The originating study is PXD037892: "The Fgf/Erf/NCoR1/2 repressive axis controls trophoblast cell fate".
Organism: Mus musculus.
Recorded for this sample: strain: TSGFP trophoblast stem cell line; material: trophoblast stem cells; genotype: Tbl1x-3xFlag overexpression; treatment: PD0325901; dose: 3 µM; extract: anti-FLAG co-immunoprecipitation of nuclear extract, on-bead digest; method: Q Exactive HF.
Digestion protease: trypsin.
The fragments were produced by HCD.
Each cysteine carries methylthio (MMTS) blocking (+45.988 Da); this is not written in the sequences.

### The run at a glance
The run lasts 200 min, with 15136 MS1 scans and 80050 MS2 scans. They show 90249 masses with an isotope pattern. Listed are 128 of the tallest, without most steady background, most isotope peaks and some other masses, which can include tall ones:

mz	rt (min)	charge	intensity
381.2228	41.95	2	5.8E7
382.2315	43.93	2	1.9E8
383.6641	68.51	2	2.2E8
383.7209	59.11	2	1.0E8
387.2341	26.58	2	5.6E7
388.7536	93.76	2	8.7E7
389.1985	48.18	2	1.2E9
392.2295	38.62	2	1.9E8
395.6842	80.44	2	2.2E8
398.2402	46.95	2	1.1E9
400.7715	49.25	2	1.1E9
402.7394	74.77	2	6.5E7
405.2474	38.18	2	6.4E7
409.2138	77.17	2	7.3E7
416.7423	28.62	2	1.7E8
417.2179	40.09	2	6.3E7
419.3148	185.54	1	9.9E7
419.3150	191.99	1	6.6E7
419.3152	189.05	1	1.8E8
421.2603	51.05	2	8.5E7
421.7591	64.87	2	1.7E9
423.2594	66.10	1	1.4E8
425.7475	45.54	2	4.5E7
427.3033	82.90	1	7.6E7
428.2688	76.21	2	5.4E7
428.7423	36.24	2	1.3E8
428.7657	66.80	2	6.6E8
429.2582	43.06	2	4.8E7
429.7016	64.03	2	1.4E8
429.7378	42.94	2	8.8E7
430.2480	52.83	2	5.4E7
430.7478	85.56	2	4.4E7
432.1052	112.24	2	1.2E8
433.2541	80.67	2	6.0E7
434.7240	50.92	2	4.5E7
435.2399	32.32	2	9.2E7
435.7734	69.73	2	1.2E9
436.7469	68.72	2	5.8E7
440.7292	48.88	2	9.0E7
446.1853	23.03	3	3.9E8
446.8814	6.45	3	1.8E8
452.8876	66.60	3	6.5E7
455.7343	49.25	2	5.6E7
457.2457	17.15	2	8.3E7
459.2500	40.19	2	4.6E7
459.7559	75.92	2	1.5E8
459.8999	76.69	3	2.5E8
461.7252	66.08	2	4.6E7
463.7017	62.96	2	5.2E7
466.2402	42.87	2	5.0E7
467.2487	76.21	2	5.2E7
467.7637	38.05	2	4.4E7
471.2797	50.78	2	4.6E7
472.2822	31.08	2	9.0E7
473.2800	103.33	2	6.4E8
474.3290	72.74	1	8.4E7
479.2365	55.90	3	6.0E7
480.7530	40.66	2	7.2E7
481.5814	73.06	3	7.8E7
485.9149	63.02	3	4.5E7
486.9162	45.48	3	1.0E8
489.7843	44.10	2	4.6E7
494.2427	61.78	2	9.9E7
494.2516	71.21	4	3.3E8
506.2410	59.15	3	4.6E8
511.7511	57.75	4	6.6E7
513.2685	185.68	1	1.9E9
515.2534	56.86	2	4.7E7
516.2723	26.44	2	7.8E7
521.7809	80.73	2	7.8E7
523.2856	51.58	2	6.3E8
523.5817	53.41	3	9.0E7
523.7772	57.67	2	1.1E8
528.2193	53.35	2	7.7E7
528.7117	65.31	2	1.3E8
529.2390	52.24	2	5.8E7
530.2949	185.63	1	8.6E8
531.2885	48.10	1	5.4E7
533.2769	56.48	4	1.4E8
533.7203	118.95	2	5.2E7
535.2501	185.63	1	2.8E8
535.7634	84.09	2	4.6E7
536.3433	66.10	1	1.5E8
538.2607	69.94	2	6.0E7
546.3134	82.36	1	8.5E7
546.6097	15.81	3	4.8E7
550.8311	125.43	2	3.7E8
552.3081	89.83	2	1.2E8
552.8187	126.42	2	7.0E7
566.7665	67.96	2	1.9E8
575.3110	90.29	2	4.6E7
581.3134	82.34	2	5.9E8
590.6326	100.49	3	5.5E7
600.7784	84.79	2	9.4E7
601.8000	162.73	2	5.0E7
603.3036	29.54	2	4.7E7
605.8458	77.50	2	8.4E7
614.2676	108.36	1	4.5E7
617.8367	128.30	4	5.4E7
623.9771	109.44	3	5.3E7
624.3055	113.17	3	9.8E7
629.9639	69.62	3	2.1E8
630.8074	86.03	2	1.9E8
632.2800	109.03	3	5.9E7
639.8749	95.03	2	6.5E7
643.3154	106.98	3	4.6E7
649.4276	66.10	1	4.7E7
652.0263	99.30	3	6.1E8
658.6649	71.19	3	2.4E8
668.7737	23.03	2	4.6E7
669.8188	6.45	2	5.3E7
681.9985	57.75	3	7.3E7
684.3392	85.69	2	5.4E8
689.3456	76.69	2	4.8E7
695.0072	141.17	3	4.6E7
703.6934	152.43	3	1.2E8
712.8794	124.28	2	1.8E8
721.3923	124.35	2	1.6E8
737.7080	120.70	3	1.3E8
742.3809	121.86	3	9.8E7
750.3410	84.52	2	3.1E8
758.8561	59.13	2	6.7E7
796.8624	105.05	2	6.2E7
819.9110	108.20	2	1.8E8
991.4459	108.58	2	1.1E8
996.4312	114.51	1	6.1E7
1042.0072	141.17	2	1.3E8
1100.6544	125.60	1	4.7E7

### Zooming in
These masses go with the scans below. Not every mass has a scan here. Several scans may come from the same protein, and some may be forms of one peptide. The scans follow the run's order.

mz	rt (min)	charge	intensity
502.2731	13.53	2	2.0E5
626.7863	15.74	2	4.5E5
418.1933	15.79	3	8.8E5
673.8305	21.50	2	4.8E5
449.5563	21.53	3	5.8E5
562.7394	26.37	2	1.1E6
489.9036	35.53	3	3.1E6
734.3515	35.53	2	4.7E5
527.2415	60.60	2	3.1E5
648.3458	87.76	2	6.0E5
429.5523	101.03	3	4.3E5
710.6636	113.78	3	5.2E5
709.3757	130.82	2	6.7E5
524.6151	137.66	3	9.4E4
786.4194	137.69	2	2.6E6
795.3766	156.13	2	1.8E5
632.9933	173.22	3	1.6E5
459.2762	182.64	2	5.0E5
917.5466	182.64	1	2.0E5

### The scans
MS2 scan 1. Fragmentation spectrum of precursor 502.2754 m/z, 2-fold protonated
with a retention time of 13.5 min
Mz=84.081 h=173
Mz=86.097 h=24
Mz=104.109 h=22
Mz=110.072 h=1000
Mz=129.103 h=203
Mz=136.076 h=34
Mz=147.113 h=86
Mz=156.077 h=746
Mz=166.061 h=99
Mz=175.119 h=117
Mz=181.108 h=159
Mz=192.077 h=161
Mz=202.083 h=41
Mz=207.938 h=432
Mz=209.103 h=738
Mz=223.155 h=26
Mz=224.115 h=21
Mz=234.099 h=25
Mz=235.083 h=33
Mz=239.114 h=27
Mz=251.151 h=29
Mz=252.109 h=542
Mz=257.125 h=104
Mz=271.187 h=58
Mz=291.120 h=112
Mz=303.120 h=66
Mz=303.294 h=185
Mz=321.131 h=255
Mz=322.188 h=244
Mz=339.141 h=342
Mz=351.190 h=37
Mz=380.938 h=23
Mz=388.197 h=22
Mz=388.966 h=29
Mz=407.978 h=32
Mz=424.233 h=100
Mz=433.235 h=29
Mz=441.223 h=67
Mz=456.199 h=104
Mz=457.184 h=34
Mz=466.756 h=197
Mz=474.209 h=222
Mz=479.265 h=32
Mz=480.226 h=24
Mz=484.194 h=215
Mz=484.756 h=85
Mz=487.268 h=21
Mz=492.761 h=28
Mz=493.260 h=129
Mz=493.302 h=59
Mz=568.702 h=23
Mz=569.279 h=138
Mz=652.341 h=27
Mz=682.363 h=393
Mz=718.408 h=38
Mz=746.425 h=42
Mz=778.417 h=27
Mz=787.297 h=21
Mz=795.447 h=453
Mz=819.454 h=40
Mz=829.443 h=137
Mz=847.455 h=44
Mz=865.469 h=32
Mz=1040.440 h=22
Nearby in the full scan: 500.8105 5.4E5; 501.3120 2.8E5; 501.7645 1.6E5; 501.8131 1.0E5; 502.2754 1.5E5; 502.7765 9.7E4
Fragment annotation:
imm H: 110.072
b2+: 209.103
y6+: 795.447
y5+: 682.363
b3+: 322.188
y7++: 466.756
a2+: 181.108
y4+: 569.279
y1+: 175.119
y3+: 441.223
int(HL): 251.151
y6-NH3+: 778.417
int(HL-CO): 223.155
imm L/I: 86.097
Candidate peptides:
* AHLIQHER - 0.99

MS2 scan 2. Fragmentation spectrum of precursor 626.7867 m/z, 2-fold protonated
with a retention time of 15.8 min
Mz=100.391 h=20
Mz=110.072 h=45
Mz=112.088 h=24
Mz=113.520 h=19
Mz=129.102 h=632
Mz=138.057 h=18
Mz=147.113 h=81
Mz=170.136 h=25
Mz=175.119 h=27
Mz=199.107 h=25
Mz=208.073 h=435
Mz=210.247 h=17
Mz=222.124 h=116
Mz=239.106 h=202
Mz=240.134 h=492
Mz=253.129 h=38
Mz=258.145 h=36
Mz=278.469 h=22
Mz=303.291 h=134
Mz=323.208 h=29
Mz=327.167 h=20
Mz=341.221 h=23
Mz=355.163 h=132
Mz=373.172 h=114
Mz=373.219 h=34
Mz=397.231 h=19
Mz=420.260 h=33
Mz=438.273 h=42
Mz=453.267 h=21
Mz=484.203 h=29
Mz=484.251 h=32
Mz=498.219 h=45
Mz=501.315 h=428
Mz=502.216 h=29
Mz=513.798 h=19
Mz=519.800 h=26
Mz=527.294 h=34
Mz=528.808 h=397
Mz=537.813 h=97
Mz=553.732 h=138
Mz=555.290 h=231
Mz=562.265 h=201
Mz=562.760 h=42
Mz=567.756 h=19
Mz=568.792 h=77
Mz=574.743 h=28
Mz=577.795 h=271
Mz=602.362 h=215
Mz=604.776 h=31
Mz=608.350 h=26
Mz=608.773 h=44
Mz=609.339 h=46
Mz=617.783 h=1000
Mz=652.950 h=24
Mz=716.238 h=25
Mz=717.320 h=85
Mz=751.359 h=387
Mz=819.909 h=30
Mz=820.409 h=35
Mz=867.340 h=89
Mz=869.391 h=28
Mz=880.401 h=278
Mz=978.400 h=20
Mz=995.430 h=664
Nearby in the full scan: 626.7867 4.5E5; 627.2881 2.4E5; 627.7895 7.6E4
Fragment annotation:
parent-H2O++: 617.783
y8+: 995.430
y1-H2O+: 129.102
b2-H2O+: 240.134
y4+: 501.315
y6+: 751.359
y7+: 880.401
y5+: 602.362
y9++: 562.265
b9++: 553.732
b3-H2O+: 355.163
b3+: 373.172
y1+: 147.113
y8++: 498.219
b2+: 258.145
b4+: 502.216
b4-H2O+: 484.203
int(TP): 199.107
imm R-NH3: 112.088
y8-NH3+: 978.400
Candidate peptides:
* EKDECTPTRK - 0.99

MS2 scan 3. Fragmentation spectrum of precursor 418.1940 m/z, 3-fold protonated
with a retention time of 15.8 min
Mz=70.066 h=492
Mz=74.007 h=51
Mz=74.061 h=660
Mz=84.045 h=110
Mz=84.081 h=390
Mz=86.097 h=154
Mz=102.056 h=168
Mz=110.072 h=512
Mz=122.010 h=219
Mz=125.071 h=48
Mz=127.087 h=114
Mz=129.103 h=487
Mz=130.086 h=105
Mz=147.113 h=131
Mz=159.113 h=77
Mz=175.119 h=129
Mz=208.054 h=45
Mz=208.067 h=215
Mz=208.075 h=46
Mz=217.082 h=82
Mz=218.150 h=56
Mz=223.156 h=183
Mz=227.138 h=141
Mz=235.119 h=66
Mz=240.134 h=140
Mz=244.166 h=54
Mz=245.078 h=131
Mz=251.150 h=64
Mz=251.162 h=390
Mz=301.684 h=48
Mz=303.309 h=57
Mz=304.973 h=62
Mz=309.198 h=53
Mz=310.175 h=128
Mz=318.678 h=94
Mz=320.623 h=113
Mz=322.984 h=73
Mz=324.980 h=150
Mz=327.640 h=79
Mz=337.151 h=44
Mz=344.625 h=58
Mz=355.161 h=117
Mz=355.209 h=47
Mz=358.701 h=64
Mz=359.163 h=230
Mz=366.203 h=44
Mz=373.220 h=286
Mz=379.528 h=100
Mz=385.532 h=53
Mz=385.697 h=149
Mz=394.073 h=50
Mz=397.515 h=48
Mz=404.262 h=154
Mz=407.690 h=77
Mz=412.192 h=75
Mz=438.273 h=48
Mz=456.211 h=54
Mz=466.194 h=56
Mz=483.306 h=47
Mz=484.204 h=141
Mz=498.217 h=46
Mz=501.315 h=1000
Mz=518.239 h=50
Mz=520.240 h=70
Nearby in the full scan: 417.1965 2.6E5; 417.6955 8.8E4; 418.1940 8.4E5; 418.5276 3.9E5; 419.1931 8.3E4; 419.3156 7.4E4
The same neutral mass as scan 2, in a different charge state and at about the same time. The peaks in common include that scan's y1+, y4+ and y8++.
Fragment annotation:
y4+: 501.315
y1++: 74.061
imm P: 70.066
y1-H2O+: 129.103
imm K-NH3: 84.081
y4++: 251.162
a1+: 102.056
y3+: 404.262
b4-H2O+: 484.204
b2-H2O+: 240.134
y1+: 147.113
b3-H2O+: 355.161
imm E-H2O: 84.045
y1-NH3+: 130.086
parent-H2O+++: 412.192
int(DEC): 394.073
y5++: 301.684
y4-H2O+: 483.306
int(PTR): 355.209
y8++: 498.217
Candidate peptides:
* EKDECTPTRK - 0.98

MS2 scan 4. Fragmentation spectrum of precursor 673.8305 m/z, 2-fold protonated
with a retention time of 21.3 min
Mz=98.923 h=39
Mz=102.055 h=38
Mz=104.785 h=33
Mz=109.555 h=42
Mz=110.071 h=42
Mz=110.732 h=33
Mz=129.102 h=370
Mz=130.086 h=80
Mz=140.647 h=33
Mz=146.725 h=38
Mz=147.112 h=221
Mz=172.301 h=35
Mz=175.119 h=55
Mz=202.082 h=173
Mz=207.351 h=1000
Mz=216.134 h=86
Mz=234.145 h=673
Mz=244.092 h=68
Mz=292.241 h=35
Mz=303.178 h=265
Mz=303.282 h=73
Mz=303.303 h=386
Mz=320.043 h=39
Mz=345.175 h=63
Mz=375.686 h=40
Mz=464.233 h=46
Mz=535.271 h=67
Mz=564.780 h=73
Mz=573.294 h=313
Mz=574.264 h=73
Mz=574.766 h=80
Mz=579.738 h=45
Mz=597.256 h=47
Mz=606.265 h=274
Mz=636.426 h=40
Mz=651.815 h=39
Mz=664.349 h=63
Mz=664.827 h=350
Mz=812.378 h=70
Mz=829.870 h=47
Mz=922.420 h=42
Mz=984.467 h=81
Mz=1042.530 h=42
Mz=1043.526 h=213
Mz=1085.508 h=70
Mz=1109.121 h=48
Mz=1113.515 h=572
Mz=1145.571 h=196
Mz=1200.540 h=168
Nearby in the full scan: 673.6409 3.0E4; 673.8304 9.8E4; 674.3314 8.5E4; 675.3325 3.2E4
Fragment annotation:
y2+: 234.145
b10+: 1113.515
y1-H2O+: 129.102
parent-H2O++: 664.827
y10++: 573.294
y1+: 147.112
y10+: 1145.571
b2+: 202.082
b11+: 1200.540
y2-H2O+: 216.134
b9+: 984.467
y1-NH3+: 130.086
y10-NH3++: 564.780
b7+: 812.378
y5+: 535.271
y3-H2O+: 345.175
y4+: 464.233
imm E: 102.055
Candidate peptides:
* SNPVREEATESK - 0.99

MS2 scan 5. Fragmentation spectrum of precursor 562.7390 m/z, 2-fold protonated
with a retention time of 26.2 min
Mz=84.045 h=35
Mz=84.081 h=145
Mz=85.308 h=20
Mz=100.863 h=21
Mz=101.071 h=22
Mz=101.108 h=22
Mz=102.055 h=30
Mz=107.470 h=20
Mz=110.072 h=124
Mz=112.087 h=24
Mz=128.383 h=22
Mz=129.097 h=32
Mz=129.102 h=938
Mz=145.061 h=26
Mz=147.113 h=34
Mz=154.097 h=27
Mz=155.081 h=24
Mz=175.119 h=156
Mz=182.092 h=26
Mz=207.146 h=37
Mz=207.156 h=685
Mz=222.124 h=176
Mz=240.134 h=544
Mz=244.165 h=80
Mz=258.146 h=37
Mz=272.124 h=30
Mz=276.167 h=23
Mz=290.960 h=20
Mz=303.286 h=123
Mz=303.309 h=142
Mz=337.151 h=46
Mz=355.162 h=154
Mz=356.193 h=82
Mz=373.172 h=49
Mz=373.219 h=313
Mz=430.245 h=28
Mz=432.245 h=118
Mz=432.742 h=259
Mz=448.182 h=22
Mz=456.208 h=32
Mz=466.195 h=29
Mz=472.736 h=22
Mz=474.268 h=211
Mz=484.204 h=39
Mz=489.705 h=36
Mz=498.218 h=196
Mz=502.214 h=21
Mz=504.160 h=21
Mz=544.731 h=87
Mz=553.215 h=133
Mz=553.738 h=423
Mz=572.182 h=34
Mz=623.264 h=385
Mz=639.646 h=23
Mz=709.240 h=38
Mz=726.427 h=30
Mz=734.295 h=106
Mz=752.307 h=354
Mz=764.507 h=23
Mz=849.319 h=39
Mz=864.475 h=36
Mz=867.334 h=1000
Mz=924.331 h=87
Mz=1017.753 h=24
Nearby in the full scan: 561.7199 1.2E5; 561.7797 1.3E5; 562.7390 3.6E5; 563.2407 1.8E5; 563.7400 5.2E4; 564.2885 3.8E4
Against scan 2, the neutral mass is about 128.10 Da lighter. The peaks in common include scan 2's b2+, b3+ and b4+. Shifted by that mass: that scan's y4+ to 373.219 (y3+ here), y5+ to 474.268 (y4+ here), y6+ to 623.264 (y5+ here), y7+ to 752.307 (y6+ here), y8+ to 867.334 (y7+ here).
Fragment annotation:
y7+: 867.334
b2-H2O+: 240.134
parent-H2O++: 553.738
y5+: 623.264
y6+: 752.307
y3+: 373.219
y4+: 474.268
y8++: 498.218
y1+: 175.119
b3-H2O+: 355.162
imm K-NH3: 84.081
y6-H2O+: 734.295
y3-NH3+: 356.193
b3+: 373.172
b7+: 849.319
b4-H2O+: 484.204
b2+: 258.146
y8-NH3++: 489.705
imm E-H2O: 84.045
a1+: 102.055
imm R-NH3: 112.087
y2+: 276.167
imm K: 101.108
b4+: 502.214
Candidate peptides:
* EKDECTPTR - 0.99

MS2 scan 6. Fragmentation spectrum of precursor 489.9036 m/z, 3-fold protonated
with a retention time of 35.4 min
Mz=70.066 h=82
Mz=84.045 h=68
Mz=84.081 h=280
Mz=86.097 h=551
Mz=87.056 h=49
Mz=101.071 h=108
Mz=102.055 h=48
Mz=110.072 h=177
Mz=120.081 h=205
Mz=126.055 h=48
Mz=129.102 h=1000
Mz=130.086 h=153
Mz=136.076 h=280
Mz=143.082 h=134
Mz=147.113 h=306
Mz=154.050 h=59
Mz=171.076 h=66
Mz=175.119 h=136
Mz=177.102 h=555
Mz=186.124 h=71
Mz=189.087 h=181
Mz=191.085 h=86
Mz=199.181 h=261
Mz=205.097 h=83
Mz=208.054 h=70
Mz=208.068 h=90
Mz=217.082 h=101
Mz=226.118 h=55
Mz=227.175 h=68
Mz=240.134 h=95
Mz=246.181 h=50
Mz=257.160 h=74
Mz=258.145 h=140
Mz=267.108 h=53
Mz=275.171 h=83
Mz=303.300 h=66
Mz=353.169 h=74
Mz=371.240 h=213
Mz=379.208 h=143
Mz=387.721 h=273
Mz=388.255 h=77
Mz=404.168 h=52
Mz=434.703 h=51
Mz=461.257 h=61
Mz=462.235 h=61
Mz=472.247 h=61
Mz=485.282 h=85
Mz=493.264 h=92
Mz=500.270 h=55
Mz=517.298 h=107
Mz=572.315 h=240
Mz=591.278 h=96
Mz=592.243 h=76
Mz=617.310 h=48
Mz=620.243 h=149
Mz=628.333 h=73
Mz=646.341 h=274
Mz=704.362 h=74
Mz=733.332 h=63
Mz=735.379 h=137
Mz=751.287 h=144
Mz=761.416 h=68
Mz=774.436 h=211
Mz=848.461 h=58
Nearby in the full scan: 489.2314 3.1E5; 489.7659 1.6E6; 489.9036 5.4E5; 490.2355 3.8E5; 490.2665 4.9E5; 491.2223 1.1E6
Fragment annotation:
imm L/I: 86.097
imm Y: 136.076
y5+: 572.315
y3+: 371.240
a2+: 189.087
imm H: 110.072
b5+: 620.243
y6+: 735.379
y1+: 175.119
b2+: 217.082
y8++: 493.264
y4+: 485.282
imm P: 70.066
a5+: 592.243
y2-NH3+: 257.160
y3++: 186.124
imm E-H2O: 84.045
b6+: 733.332
y7+: 848.461
int(EHH): 404.168
imm N: 87.056
imm E: 102.055
y10-H2O++: 617.310
Candidate peptides:
* SEEHHLYSNPVR - 0.99
Apparently also in the isolation window: GFKEEIQK, 2+, precursor 489.77. Ions: y1+ 147.113, b2+ 205.097, y2+ 275.171, y3+ 388.255, b4+ 462.235, y4+ 517.298, b5+ 591.278, y5+ 646.341, b6+ 704.362, y6+ 774.436

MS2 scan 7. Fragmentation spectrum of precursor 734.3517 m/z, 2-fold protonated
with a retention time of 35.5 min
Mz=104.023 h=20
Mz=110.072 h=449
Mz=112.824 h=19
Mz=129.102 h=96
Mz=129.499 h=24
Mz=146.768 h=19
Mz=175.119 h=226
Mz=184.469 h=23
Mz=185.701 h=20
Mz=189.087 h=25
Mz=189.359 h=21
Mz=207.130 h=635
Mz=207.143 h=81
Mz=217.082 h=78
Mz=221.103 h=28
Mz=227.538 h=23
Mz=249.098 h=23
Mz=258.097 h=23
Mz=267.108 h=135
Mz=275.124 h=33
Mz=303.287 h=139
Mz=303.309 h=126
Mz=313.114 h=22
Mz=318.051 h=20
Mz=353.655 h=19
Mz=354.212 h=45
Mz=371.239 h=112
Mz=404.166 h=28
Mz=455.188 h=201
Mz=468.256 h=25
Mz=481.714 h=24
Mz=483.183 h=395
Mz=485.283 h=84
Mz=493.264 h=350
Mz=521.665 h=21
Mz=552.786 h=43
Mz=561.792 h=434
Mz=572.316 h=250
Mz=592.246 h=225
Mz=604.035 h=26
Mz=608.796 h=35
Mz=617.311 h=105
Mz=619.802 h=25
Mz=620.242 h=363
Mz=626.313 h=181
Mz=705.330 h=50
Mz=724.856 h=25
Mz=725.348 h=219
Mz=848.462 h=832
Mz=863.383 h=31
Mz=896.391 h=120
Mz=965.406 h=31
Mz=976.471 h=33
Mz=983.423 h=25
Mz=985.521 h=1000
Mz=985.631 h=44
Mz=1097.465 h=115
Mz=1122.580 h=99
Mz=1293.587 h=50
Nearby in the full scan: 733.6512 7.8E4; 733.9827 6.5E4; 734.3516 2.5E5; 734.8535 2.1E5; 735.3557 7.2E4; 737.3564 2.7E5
The same neutral mass as scan 6, in a different charge state and at about the same time. Recurring here: that scan's b2+, b5+, y1+, y3+, y4+, y5+, y7+ and y8++.
Fragment annotation:
y8+: 985.521
y7+: 848.462
imm H: 110.072
y9++: 561.792
b4+: 483.183
b5+: 620.242
y8++: 493.264
y5+: 572.316
y1+: 175.119
a5+: 592.246
parent-H2O++: 725.348
a4+: 455.188
y10++: 626.313
int(EH): 267.108
b7+: 896.391
b9+: 1097.465
y3+: 371.239
y10-H2O++: 617.311
y9+: 1122.580
y4+: 485.283
b2+: 217.082
b11+: 1293.587
y3-NH3+: 354.212
y9-H2O++: 552.786
int(HH): 275.124
b8-H2O+: 965.406
int(EHH): 404.166
a2+: 189.087
y4-NH3+: 468.256
b8+: 983.423
int(EH-H2O): 249.098
Candidate peptides:
* SEEHHLYSNPVR - 0.99

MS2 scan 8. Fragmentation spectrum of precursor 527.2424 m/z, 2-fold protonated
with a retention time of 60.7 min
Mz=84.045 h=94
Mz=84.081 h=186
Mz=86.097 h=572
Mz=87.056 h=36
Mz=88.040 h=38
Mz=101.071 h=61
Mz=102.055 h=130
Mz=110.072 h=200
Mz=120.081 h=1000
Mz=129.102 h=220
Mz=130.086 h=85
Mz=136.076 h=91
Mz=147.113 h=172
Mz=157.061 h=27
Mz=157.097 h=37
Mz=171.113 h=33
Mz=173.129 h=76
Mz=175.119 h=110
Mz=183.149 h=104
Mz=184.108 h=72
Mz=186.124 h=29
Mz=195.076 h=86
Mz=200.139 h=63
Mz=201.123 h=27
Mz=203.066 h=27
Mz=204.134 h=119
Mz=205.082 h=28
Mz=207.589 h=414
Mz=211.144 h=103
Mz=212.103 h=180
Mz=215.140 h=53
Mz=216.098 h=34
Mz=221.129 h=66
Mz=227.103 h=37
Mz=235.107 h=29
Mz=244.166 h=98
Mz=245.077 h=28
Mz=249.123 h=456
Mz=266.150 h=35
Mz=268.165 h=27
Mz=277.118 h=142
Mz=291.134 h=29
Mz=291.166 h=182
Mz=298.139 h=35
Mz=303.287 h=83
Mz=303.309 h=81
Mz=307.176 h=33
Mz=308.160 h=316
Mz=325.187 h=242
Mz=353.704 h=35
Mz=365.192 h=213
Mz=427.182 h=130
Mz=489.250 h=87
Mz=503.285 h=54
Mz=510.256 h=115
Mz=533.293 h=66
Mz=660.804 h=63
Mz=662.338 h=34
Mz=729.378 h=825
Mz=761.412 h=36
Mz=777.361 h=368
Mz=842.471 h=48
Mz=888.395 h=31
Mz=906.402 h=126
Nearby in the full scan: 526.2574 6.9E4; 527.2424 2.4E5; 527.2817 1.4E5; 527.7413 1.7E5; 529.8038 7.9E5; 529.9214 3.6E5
Fragment annotation:
imm F: 120.081
imm L/I: 86.097
a2+: 249.123
y7+: 777.361
y1-H2O+: 129.102
imm K-NH3: 84.081
y3+: 291.166
y1+: 147.113
b2+: 277.118
imm E: 102.055
y8+: 906.402
y2+: 204.134
imm E-H2O: 84.045
y1-NH3+: 130.086
y5+: 533.293
imm D: 88.040
y6+: 662.338
y8-H2O+: 888.395
y2-H2O+: 186.124
Candidate peptides:
* FQ[Deamidated]DELESGK - 0.99

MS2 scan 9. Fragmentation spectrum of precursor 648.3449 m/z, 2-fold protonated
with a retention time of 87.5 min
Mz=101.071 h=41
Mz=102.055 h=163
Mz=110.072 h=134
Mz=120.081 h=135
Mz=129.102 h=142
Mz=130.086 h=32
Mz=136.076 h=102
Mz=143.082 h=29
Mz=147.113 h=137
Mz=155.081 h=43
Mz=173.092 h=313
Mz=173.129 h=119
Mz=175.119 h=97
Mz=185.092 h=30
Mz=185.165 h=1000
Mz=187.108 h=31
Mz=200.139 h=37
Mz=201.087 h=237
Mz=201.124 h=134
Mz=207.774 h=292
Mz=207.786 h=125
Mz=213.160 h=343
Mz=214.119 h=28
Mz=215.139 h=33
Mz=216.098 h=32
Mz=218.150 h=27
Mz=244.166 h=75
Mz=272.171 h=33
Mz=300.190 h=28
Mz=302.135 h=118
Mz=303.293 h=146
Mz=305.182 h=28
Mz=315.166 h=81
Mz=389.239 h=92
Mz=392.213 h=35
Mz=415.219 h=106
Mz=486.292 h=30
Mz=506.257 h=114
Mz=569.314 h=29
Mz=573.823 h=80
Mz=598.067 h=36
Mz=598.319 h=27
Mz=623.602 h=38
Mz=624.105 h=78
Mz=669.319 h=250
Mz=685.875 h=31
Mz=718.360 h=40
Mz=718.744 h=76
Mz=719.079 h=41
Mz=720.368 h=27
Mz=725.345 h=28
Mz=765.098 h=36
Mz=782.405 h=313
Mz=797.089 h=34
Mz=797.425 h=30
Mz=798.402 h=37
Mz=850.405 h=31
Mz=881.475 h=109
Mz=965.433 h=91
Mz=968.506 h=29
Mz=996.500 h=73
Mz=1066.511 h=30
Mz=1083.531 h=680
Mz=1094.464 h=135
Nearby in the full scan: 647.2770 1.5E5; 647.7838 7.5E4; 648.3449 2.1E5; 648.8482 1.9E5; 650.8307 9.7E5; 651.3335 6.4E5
Fragment annotation:
a2+: 185.165
y10+: 1083.531
b2+: 213.160
y7+: 782.405
y6+: 669.319
y1-H2O+: 129.102
y1+: 147.113
y2-NH3+: 201.124
int(VSD): 302.135
y5+: 506.257
y8+: 881.475
b4+: 415.219
imm Y: 136.076
y9+: 996.500
y2-H2O+: 200.139
y4+: 392.213
y1-NH3+: 130.086
int(VS): 187.108
y10-NH3+: 1066.511
b3+: 300.190
y3+: 305.182
y2+: 218.150
Candidate peptides:
* LVSDVLYNSSAK - 0.99

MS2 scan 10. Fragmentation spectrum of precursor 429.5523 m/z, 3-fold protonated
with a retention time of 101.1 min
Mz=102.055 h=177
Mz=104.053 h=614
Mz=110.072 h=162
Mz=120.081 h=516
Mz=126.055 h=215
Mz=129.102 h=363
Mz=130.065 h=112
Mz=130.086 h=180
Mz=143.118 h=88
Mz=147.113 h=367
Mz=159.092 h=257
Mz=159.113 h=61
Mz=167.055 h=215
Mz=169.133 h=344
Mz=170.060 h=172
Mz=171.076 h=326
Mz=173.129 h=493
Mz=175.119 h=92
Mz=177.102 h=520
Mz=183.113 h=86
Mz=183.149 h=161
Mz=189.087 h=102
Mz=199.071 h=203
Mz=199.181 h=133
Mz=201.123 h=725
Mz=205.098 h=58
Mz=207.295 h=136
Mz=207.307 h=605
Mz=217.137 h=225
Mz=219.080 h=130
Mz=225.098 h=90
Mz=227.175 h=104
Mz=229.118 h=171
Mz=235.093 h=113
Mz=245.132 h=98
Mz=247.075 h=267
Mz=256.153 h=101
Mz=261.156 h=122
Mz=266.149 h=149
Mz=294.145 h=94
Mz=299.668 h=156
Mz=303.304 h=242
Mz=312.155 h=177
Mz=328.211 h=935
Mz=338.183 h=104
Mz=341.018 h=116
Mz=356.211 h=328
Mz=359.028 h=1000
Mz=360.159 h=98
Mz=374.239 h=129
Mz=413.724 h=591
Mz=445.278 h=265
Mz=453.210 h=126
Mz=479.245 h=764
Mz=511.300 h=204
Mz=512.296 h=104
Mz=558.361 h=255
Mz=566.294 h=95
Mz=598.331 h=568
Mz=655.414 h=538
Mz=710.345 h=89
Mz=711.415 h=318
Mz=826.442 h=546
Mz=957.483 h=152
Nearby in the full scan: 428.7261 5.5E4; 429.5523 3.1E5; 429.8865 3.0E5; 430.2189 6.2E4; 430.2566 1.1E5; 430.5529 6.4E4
Fragment annotation:
y8++: 479.245
imm M: 104.053
y7++: 413.724
y5+: 598.331
y7+: 826.442
y1+: 147.113
y1-H2O+: 129.102
y6++: 356.211
y6+: 711.415
y4+: 511.300
b2-H2O+: 199.071
y1-NH3+: 130.086
a1+: 102.055
b3-H2O+: 312.155
imm H: 110.072
y5++: 299.668
y8+: 957.483
y3+: 374.239
int(DLSH): 453.210
y2+: 261.156
int(LSH): 338.183
a2+: 189.087
y4++: 256.153
int(LMD): 360.159
Candidate peptides:
* ESLMDLSHLNK - 0.99

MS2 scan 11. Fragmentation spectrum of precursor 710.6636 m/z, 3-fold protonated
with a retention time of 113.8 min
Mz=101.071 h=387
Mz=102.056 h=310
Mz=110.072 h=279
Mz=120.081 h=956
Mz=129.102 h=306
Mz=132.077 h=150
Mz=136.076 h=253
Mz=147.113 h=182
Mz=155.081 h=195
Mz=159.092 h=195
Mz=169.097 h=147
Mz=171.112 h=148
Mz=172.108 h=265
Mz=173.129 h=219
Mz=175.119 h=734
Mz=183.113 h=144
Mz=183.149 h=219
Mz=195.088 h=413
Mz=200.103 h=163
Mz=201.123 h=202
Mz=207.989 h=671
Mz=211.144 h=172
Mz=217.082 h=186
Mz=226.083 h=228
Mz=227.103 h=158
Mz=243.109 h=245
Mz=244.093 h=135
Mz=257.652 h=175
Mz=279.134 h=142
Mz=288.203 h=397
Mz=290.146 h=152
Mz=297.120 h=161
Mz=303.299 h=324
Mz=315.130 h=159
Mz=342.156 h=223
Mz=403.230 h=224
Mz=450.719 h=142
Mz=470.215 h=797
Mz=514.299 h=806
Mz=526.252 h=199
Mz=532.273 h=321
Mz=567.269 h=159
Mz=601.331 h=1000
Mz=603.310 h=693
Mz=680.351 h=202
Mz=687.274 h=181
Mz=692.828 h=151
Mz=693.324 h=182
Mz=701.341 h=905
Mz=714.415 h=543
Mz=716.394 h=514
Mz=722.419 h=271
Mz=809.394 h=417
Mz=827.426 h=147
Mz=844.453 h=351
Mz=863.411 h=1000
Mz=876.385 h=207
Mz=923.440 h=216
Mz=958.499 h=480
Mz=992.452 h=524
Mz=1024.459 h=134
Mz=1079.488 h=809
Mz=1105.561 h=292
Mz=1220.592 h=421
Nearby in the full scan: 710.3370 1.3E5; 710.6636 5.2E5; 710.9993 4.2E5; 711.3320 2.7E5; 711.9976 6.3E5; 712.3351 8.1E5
Fragment annotation:
y7+: 863.411
y5+: 601.331
imm F: 120.081
y9+: 1079.488
y4+: 514.299
b4+: 470.215
y1+: 175.119
y6+: 714.415
y8+: 992.452
b7+: 809.394
b2+: 195.088
y2+: 288.203
imm Q: 101.071
imm E: 102.056
imm H: 110.072
int(NQ): 243.109
int(EN-H2O): 226.083
b3+: 342.156
int(LS-CO): 173.129
int(PL-CO): 183.149
b8+: 923.440
b6+: 680.351
int(LS): 201.123
b9++: 526.252
int(SE): 217.082
y4++: 257.652
int(PL): 211.144
b5+: 567.269
int(PE): 227.103
int(LS-H2O): 183.113
int(EN): 244.093
Candidate peptides:
* GHFQPLENQSECLSPELR - 0.99

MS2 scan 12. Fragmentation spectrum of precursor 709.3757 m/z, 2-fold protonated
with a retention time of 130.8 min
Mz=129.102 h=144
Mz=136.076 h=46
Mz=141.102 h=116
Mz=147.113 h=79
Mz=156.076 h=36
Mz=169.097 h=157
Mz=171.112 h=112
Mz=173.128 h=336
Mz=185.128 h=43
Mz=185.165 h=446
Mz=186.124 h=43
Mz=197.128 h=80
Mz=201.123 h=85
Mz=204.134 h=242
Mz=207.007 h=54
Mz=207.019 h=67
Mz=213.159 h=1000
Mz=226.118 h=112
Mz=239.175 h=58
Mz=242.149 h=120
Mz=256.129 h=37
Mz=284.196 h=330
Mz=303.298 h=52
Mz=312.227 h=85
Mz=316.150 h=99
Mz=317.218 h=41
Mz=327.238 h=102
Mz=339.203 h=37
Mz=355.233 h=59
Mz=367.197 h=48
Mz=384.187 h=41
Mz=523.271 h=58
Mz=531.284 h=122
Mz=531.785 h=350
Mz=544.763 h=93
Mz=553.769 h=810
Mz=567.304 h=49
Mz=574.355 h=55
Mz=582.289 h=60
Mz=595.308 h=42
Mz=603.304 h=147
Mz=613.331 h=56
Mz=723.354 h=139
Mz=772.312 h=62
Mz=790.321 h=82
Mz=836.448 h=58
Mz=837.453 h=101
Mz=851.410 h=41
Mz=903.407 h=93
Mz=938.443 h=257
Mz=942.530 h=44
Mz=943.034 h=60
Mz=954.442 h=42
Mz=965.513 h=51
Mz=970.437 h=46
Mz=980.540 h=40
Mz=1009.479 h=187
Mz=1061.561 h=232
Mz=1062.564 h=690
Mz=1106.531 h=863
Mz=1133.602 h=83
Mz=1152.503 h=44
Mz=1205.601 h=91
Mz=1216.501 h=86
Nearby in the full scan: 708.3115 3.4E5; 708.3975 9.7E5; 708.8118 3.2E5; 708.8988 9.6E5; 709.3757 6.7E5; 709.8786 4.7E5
Fragment annotation:
b2+: 213.159
y11+: 1106.531
y11++: 553.769
a2+: 185.165
int(SL-CO): 173.128
y9+: 938.443
y2+: 204.134
y10+: 1009.479
int(PA): 169.097
y12++: 603.304
y1-H2O+: 129.102
y7+: 723.354
int(PA-CO): 141.102
y11-H2O++: 544.763
y12+: 1205.601
b3+: 312.227
int(SL): 201.123
int(VP): 197.128
y1+: 147.113
y6+: 574.355
y2-H2O+: 186.124
int(PASQ): 384.187
y3+: 317.218
y8+: 851.410
int(PAS): 256.129
Candidate peptides:
* LVVPASQCGSLIGK - 0.90
Apparently also in the isolation window: LGLAPQIQDLYGK, 2+, precursor 708.40. Ions: b2+ 171.112, b3+ 284.196, b4+ 355.233, y3+ 367.197, y5+ 595.308, y7+ 836.448, y9+ 1061.561

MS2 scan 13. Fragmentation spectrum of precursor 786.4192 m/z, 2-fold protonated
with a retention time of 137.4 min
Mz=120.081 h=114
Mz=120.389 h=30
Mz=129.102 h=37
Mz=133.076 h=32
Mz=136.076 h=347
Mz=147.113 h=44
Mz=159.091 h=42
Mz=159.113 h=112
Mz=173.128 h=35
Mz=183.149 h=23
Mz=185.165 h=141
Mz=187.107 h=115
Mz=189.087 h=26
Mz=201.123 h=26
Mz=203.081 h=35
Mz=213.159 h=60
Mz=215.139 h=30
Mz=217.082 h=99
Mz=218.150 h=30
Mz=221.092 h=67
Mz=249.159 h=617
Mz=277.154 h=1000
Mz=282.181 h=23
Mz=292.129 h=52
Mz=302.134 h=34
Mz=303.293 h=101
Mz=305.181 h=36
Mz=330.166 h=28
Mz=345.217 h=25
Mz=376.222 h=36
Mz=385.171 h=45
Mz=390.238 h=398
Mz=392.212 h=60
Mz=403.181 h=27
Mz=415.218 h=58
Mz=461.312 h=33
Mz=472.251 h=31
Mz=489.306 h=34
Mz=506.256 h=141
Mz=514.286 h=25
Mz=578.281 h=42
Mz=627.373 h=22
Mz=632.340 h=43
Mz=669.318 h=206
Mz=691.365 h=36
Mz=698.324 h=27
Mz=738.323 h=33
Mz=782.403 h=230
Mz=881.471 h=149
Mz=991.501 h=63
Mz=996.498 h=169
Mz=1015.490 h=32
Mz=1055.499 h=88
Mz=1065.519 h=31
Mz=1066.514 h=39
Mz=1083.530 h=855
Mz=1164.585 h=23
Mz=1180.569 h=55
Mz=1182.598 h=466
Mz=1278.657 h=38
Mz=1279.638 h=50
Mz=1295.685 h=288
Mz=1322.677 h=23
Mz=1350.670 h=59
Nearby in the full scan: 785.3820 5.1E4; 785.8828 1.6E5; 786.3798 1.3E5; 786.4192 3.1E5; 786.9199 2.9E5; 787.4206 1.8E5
Relative to scan 9, the neutral mass is about 276.15 Da heavier. Recurring here: scan 9's y3+, y4+, y5+, y6+, y7+, y8+, y9+ and y10+. Moved by the same mass: scan 9's b2+ to 489.306 (b4+ here), b4+ to 691.365 (b6+ here).
Fragment annotation:
b2+: 277.154
y10+: 1083.530
a2+: 249.159
y11+: 1182.598
b3+: 390.238
imm Y: 136.076
y12+: 1295.685
y7+: 782.403
y6+: 669.318
y9+: 996.498
y8+: 881.471
int(LV-CO): 185.165
y5+: 506.256
int(VS): 187.107
int(VS-CO): 159.113
y4+: 392.212
int(LV): 213.159
int(LVSD): 415.218
y1+: 147.113
y10-H2O+ isotope: 1066.514
y12-NH3+: 1278.657
y1-H2O+: 129.102
int(YLV): 376.222
b6+: 691.365
y3+: 305.181
int(VSD): 302.134
b4+: 489.306
a4+: 461.312
y10-H2O+: 1065.519
y2+: 218.150
y2-NH3+: 201.123
y11-H2O+: 1164.585
Candidate peptides:
* LYLVSDVLYNSSAK - 0.99

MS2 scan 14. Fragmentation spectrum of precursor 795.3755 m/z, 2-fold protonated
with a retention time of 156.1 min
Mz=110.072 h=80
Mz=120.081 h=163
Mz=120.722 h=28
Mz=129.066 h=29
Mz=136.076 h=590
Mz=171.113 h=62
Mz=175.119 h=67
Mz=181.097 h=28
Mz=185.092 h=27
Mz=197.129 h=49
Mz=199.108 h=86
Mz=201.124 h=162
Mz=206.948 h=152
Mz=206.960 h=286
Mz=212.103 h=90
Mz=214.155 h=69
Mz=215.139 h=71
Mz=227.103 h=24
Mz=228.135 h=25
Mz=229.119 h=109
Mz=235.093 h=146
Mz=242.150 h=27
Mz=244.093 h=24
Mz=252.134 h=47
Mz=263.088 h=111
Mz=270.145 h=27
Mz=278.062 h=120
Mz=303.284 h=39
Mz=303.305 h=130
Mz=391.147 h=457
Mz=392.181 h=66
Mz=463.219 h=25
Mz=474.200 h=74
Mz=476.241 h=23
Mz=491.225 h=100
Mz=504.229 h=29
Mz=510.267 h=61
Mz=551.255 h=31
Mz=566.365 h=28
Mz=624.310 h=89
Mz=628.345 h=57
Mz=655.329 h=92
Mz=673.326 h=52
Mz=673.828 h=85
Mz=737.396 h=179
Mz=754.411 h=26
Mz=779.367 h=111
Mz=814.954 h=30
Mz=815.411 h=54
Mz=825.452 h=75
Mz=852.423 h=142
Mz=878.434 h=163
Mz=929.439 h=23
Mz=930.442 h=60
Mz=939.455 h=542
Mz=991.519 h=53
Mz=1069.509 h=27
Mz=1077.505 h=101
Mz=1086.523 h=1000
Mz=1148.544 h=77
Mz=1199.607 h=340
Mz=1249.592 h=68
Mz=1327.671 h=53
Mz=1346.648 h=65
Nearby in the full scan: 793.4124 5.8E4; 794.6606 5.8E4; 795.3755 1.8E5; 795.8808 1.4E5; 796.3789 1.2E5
Fragment annotation:
y9+: 1086.523
imm Y: 136.076
y8+: 939.455
b3+: 391.147
y10+: 1199.607
y6+: 737.396
imm F: 120.081
int(DL-CO): 201.124
a2+: 235.093
y7+: 852.423
int(CQ): 278.062
b2+: 263.088
int(DL): 229.119
y11-H2O++: 655.329
y5+: 624.310
int(QI-CO): 214.155
y1+: 175.119
y4+: 510.267
y11+: 1327.671
b4+: 504.229
int(QI): 242.150
int(IFSD): 463.219
int(LN): 228.135
Candidate peptides:
* LCQIFSDLNATYR - 0.99

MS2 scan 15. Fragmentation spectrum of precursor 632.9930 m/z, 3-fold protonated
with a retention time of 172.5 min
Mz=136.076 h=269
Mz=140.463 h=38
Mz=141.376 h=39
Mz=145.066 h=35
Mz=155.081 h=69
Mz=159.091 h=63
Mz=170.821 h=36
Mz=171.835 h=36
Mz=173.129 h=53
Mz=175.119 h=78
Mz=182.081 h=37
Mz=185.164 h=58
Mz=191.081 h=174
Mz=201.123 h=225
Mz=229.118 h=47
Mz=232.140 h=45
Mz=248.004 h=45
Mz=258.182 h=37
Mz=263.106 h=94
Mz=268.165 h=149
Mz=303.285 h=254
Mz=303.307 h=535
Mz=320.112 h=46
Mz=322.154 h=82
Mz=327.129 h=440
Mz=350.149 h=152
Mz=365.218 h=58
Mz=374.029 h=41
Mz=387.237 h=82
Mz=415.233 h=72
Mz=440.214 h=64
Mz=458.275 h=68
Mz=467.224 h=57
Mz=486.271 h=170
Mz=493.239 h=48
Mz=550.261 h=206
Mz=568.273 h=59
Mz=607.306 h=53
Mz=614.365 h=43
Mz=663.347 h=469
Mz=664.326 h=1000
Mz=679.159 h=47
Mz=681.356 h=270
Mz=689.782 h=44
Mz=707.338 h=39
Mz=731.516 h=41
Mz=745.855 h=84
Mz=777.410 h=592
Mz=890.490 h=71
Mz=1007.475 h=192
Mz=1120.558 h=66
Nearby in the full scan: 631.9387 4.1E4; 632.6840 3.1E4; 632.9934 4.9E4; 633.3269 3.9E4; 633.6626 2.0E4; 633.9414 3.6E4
Fragment annotation:
y6+: 664.326
y7+: 777.410
b6-H2O+: 663.347
int(PND): 327.129
b6+: 681.356
int(DL-CO): 201.123
b5-H2O+: 550.261
b9+: 1007.475
y1+: 175.119
y8+: 890.490
b10+: 1120.558
int(IPND): 440.214
b5+: 568.273
b4+: 467.224
y5+: 607.306
int(DL): 229.118
int(IGC): 320.112
y2+: 232.140
Candidate peptides:
* SHELTIPNDLIGCIIGR - 0.99

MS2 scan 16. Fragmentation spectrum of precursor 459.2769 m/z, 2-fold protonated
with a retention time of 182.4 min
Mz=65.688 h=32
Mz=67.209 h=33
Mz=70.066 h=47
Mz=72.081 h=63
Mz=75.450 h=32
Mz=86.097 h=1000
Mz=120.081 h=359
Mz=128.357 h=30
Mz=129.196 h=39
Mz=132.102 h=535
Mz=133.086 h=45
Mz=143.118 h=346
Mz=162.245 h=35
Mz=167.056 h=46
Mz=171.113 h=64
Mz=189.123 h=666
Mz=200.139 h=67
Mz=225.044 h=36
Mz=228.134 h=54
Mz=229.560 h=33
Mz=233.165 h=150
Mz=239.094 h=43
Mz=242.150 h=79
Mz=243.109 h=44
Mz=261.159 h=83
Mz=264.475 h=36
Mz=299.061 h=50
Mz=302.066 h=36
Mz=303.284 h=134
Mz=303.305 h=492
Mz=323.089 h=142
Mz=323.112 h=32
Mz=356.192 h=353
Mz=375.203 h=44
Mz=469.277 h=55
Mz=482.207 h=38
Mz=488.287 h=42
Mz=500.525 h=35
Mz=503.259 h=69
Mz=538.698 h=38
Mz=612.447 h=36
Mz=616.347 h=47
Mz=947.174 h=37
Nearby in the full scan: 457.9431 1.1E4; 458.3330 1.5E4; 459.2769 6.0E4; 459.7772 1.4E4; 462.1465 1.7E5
Fragment annotation:
imm L/I: 86.097
y2+: 189.123
y1+: 132.102
imm F: 120.081
b3+: 356.192
int(IF-CO): 233.165
int(IF): 261.159
b2+: 242.150
int(QNIF): 503.259
int(NI-CO): 200.139
y2-H2O+: 171.113
b4+: 469.277
int(NI): 228.134
b5+: 616.347
int(QN): 243.109
int(NIF): 375.203
int(NIFL): 488.287
Candidate peptides:
* LQNIFLGL - 0.99

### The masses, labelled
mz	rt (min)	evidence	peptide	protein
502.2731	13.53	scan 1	AHLIQHER	Znf655
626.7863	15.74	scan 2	EKDECTPTRK	U2surp
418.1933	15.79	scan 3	EKDECTPTRK	U2surp
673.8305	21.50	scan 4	SNPVREEATESK	U2surp
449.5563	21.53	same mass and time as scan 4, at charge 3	SNPVREEATESK	U2surp
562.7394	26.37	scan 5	EKDECTPTR	U2surp
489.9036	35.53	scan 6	SEEHHLYSNPVR	U2surp
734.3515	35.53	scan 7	SEEHHLYSNPVR	U2surp
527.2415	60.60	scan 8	FQ[Deamidated]DELESGK	U2surp
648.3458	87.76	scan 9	LVSDVLYNSSAK	U2surp
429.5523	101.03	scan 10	ESLMDLSHLNK	Znf655
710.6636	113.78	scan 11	GHFQPLENQSECLSPELR	Znf655
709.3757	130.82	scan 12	LVVPASQCGSLIGK	Pcbp2 (or a close relative)
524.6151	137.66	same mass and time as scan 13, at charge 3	LYLVSDVLYNSSAK	U2surp
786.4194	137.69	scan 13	LYLVSDVLYNSSAK	U2surp
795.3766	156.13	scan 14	LCQIFSDLNATYR	U2surp
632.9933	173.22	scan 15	SHELTIPNDLIGCIIGR	Pcbp2
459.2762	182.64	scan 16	LQNIFLGL	U2surp
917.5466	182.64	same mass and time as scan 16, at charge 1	LQNIFLGL	U2surp

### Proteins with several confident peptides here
- Scans 1, 10 and 11: 3 peptides of Zinc finger protein 655 (Znf655, Q9CZP3). These scans cover residues 15-32, 222-232 and 508-515 of its 541 residues.
- Scans 2, 3, 4, 5, 6, 7, 8, 9, 13, 14 and 16: 9 peptides of U2 snRNP-associated SURP motif-containing protein (U2surp, Q6NV83). These scans cover residues 595-608, 623-635, 671-678, 811-829, 854-862 and 914-923 of its 1029 residues.
- Scans 12 and 15: 2 peptides of Poly(rC)-binding protein 2 (Pcbp2, Q61990). These scans cover residues 102-115 and 286-302 of its 362 residues. 1 of the peptides could also come from a close relative.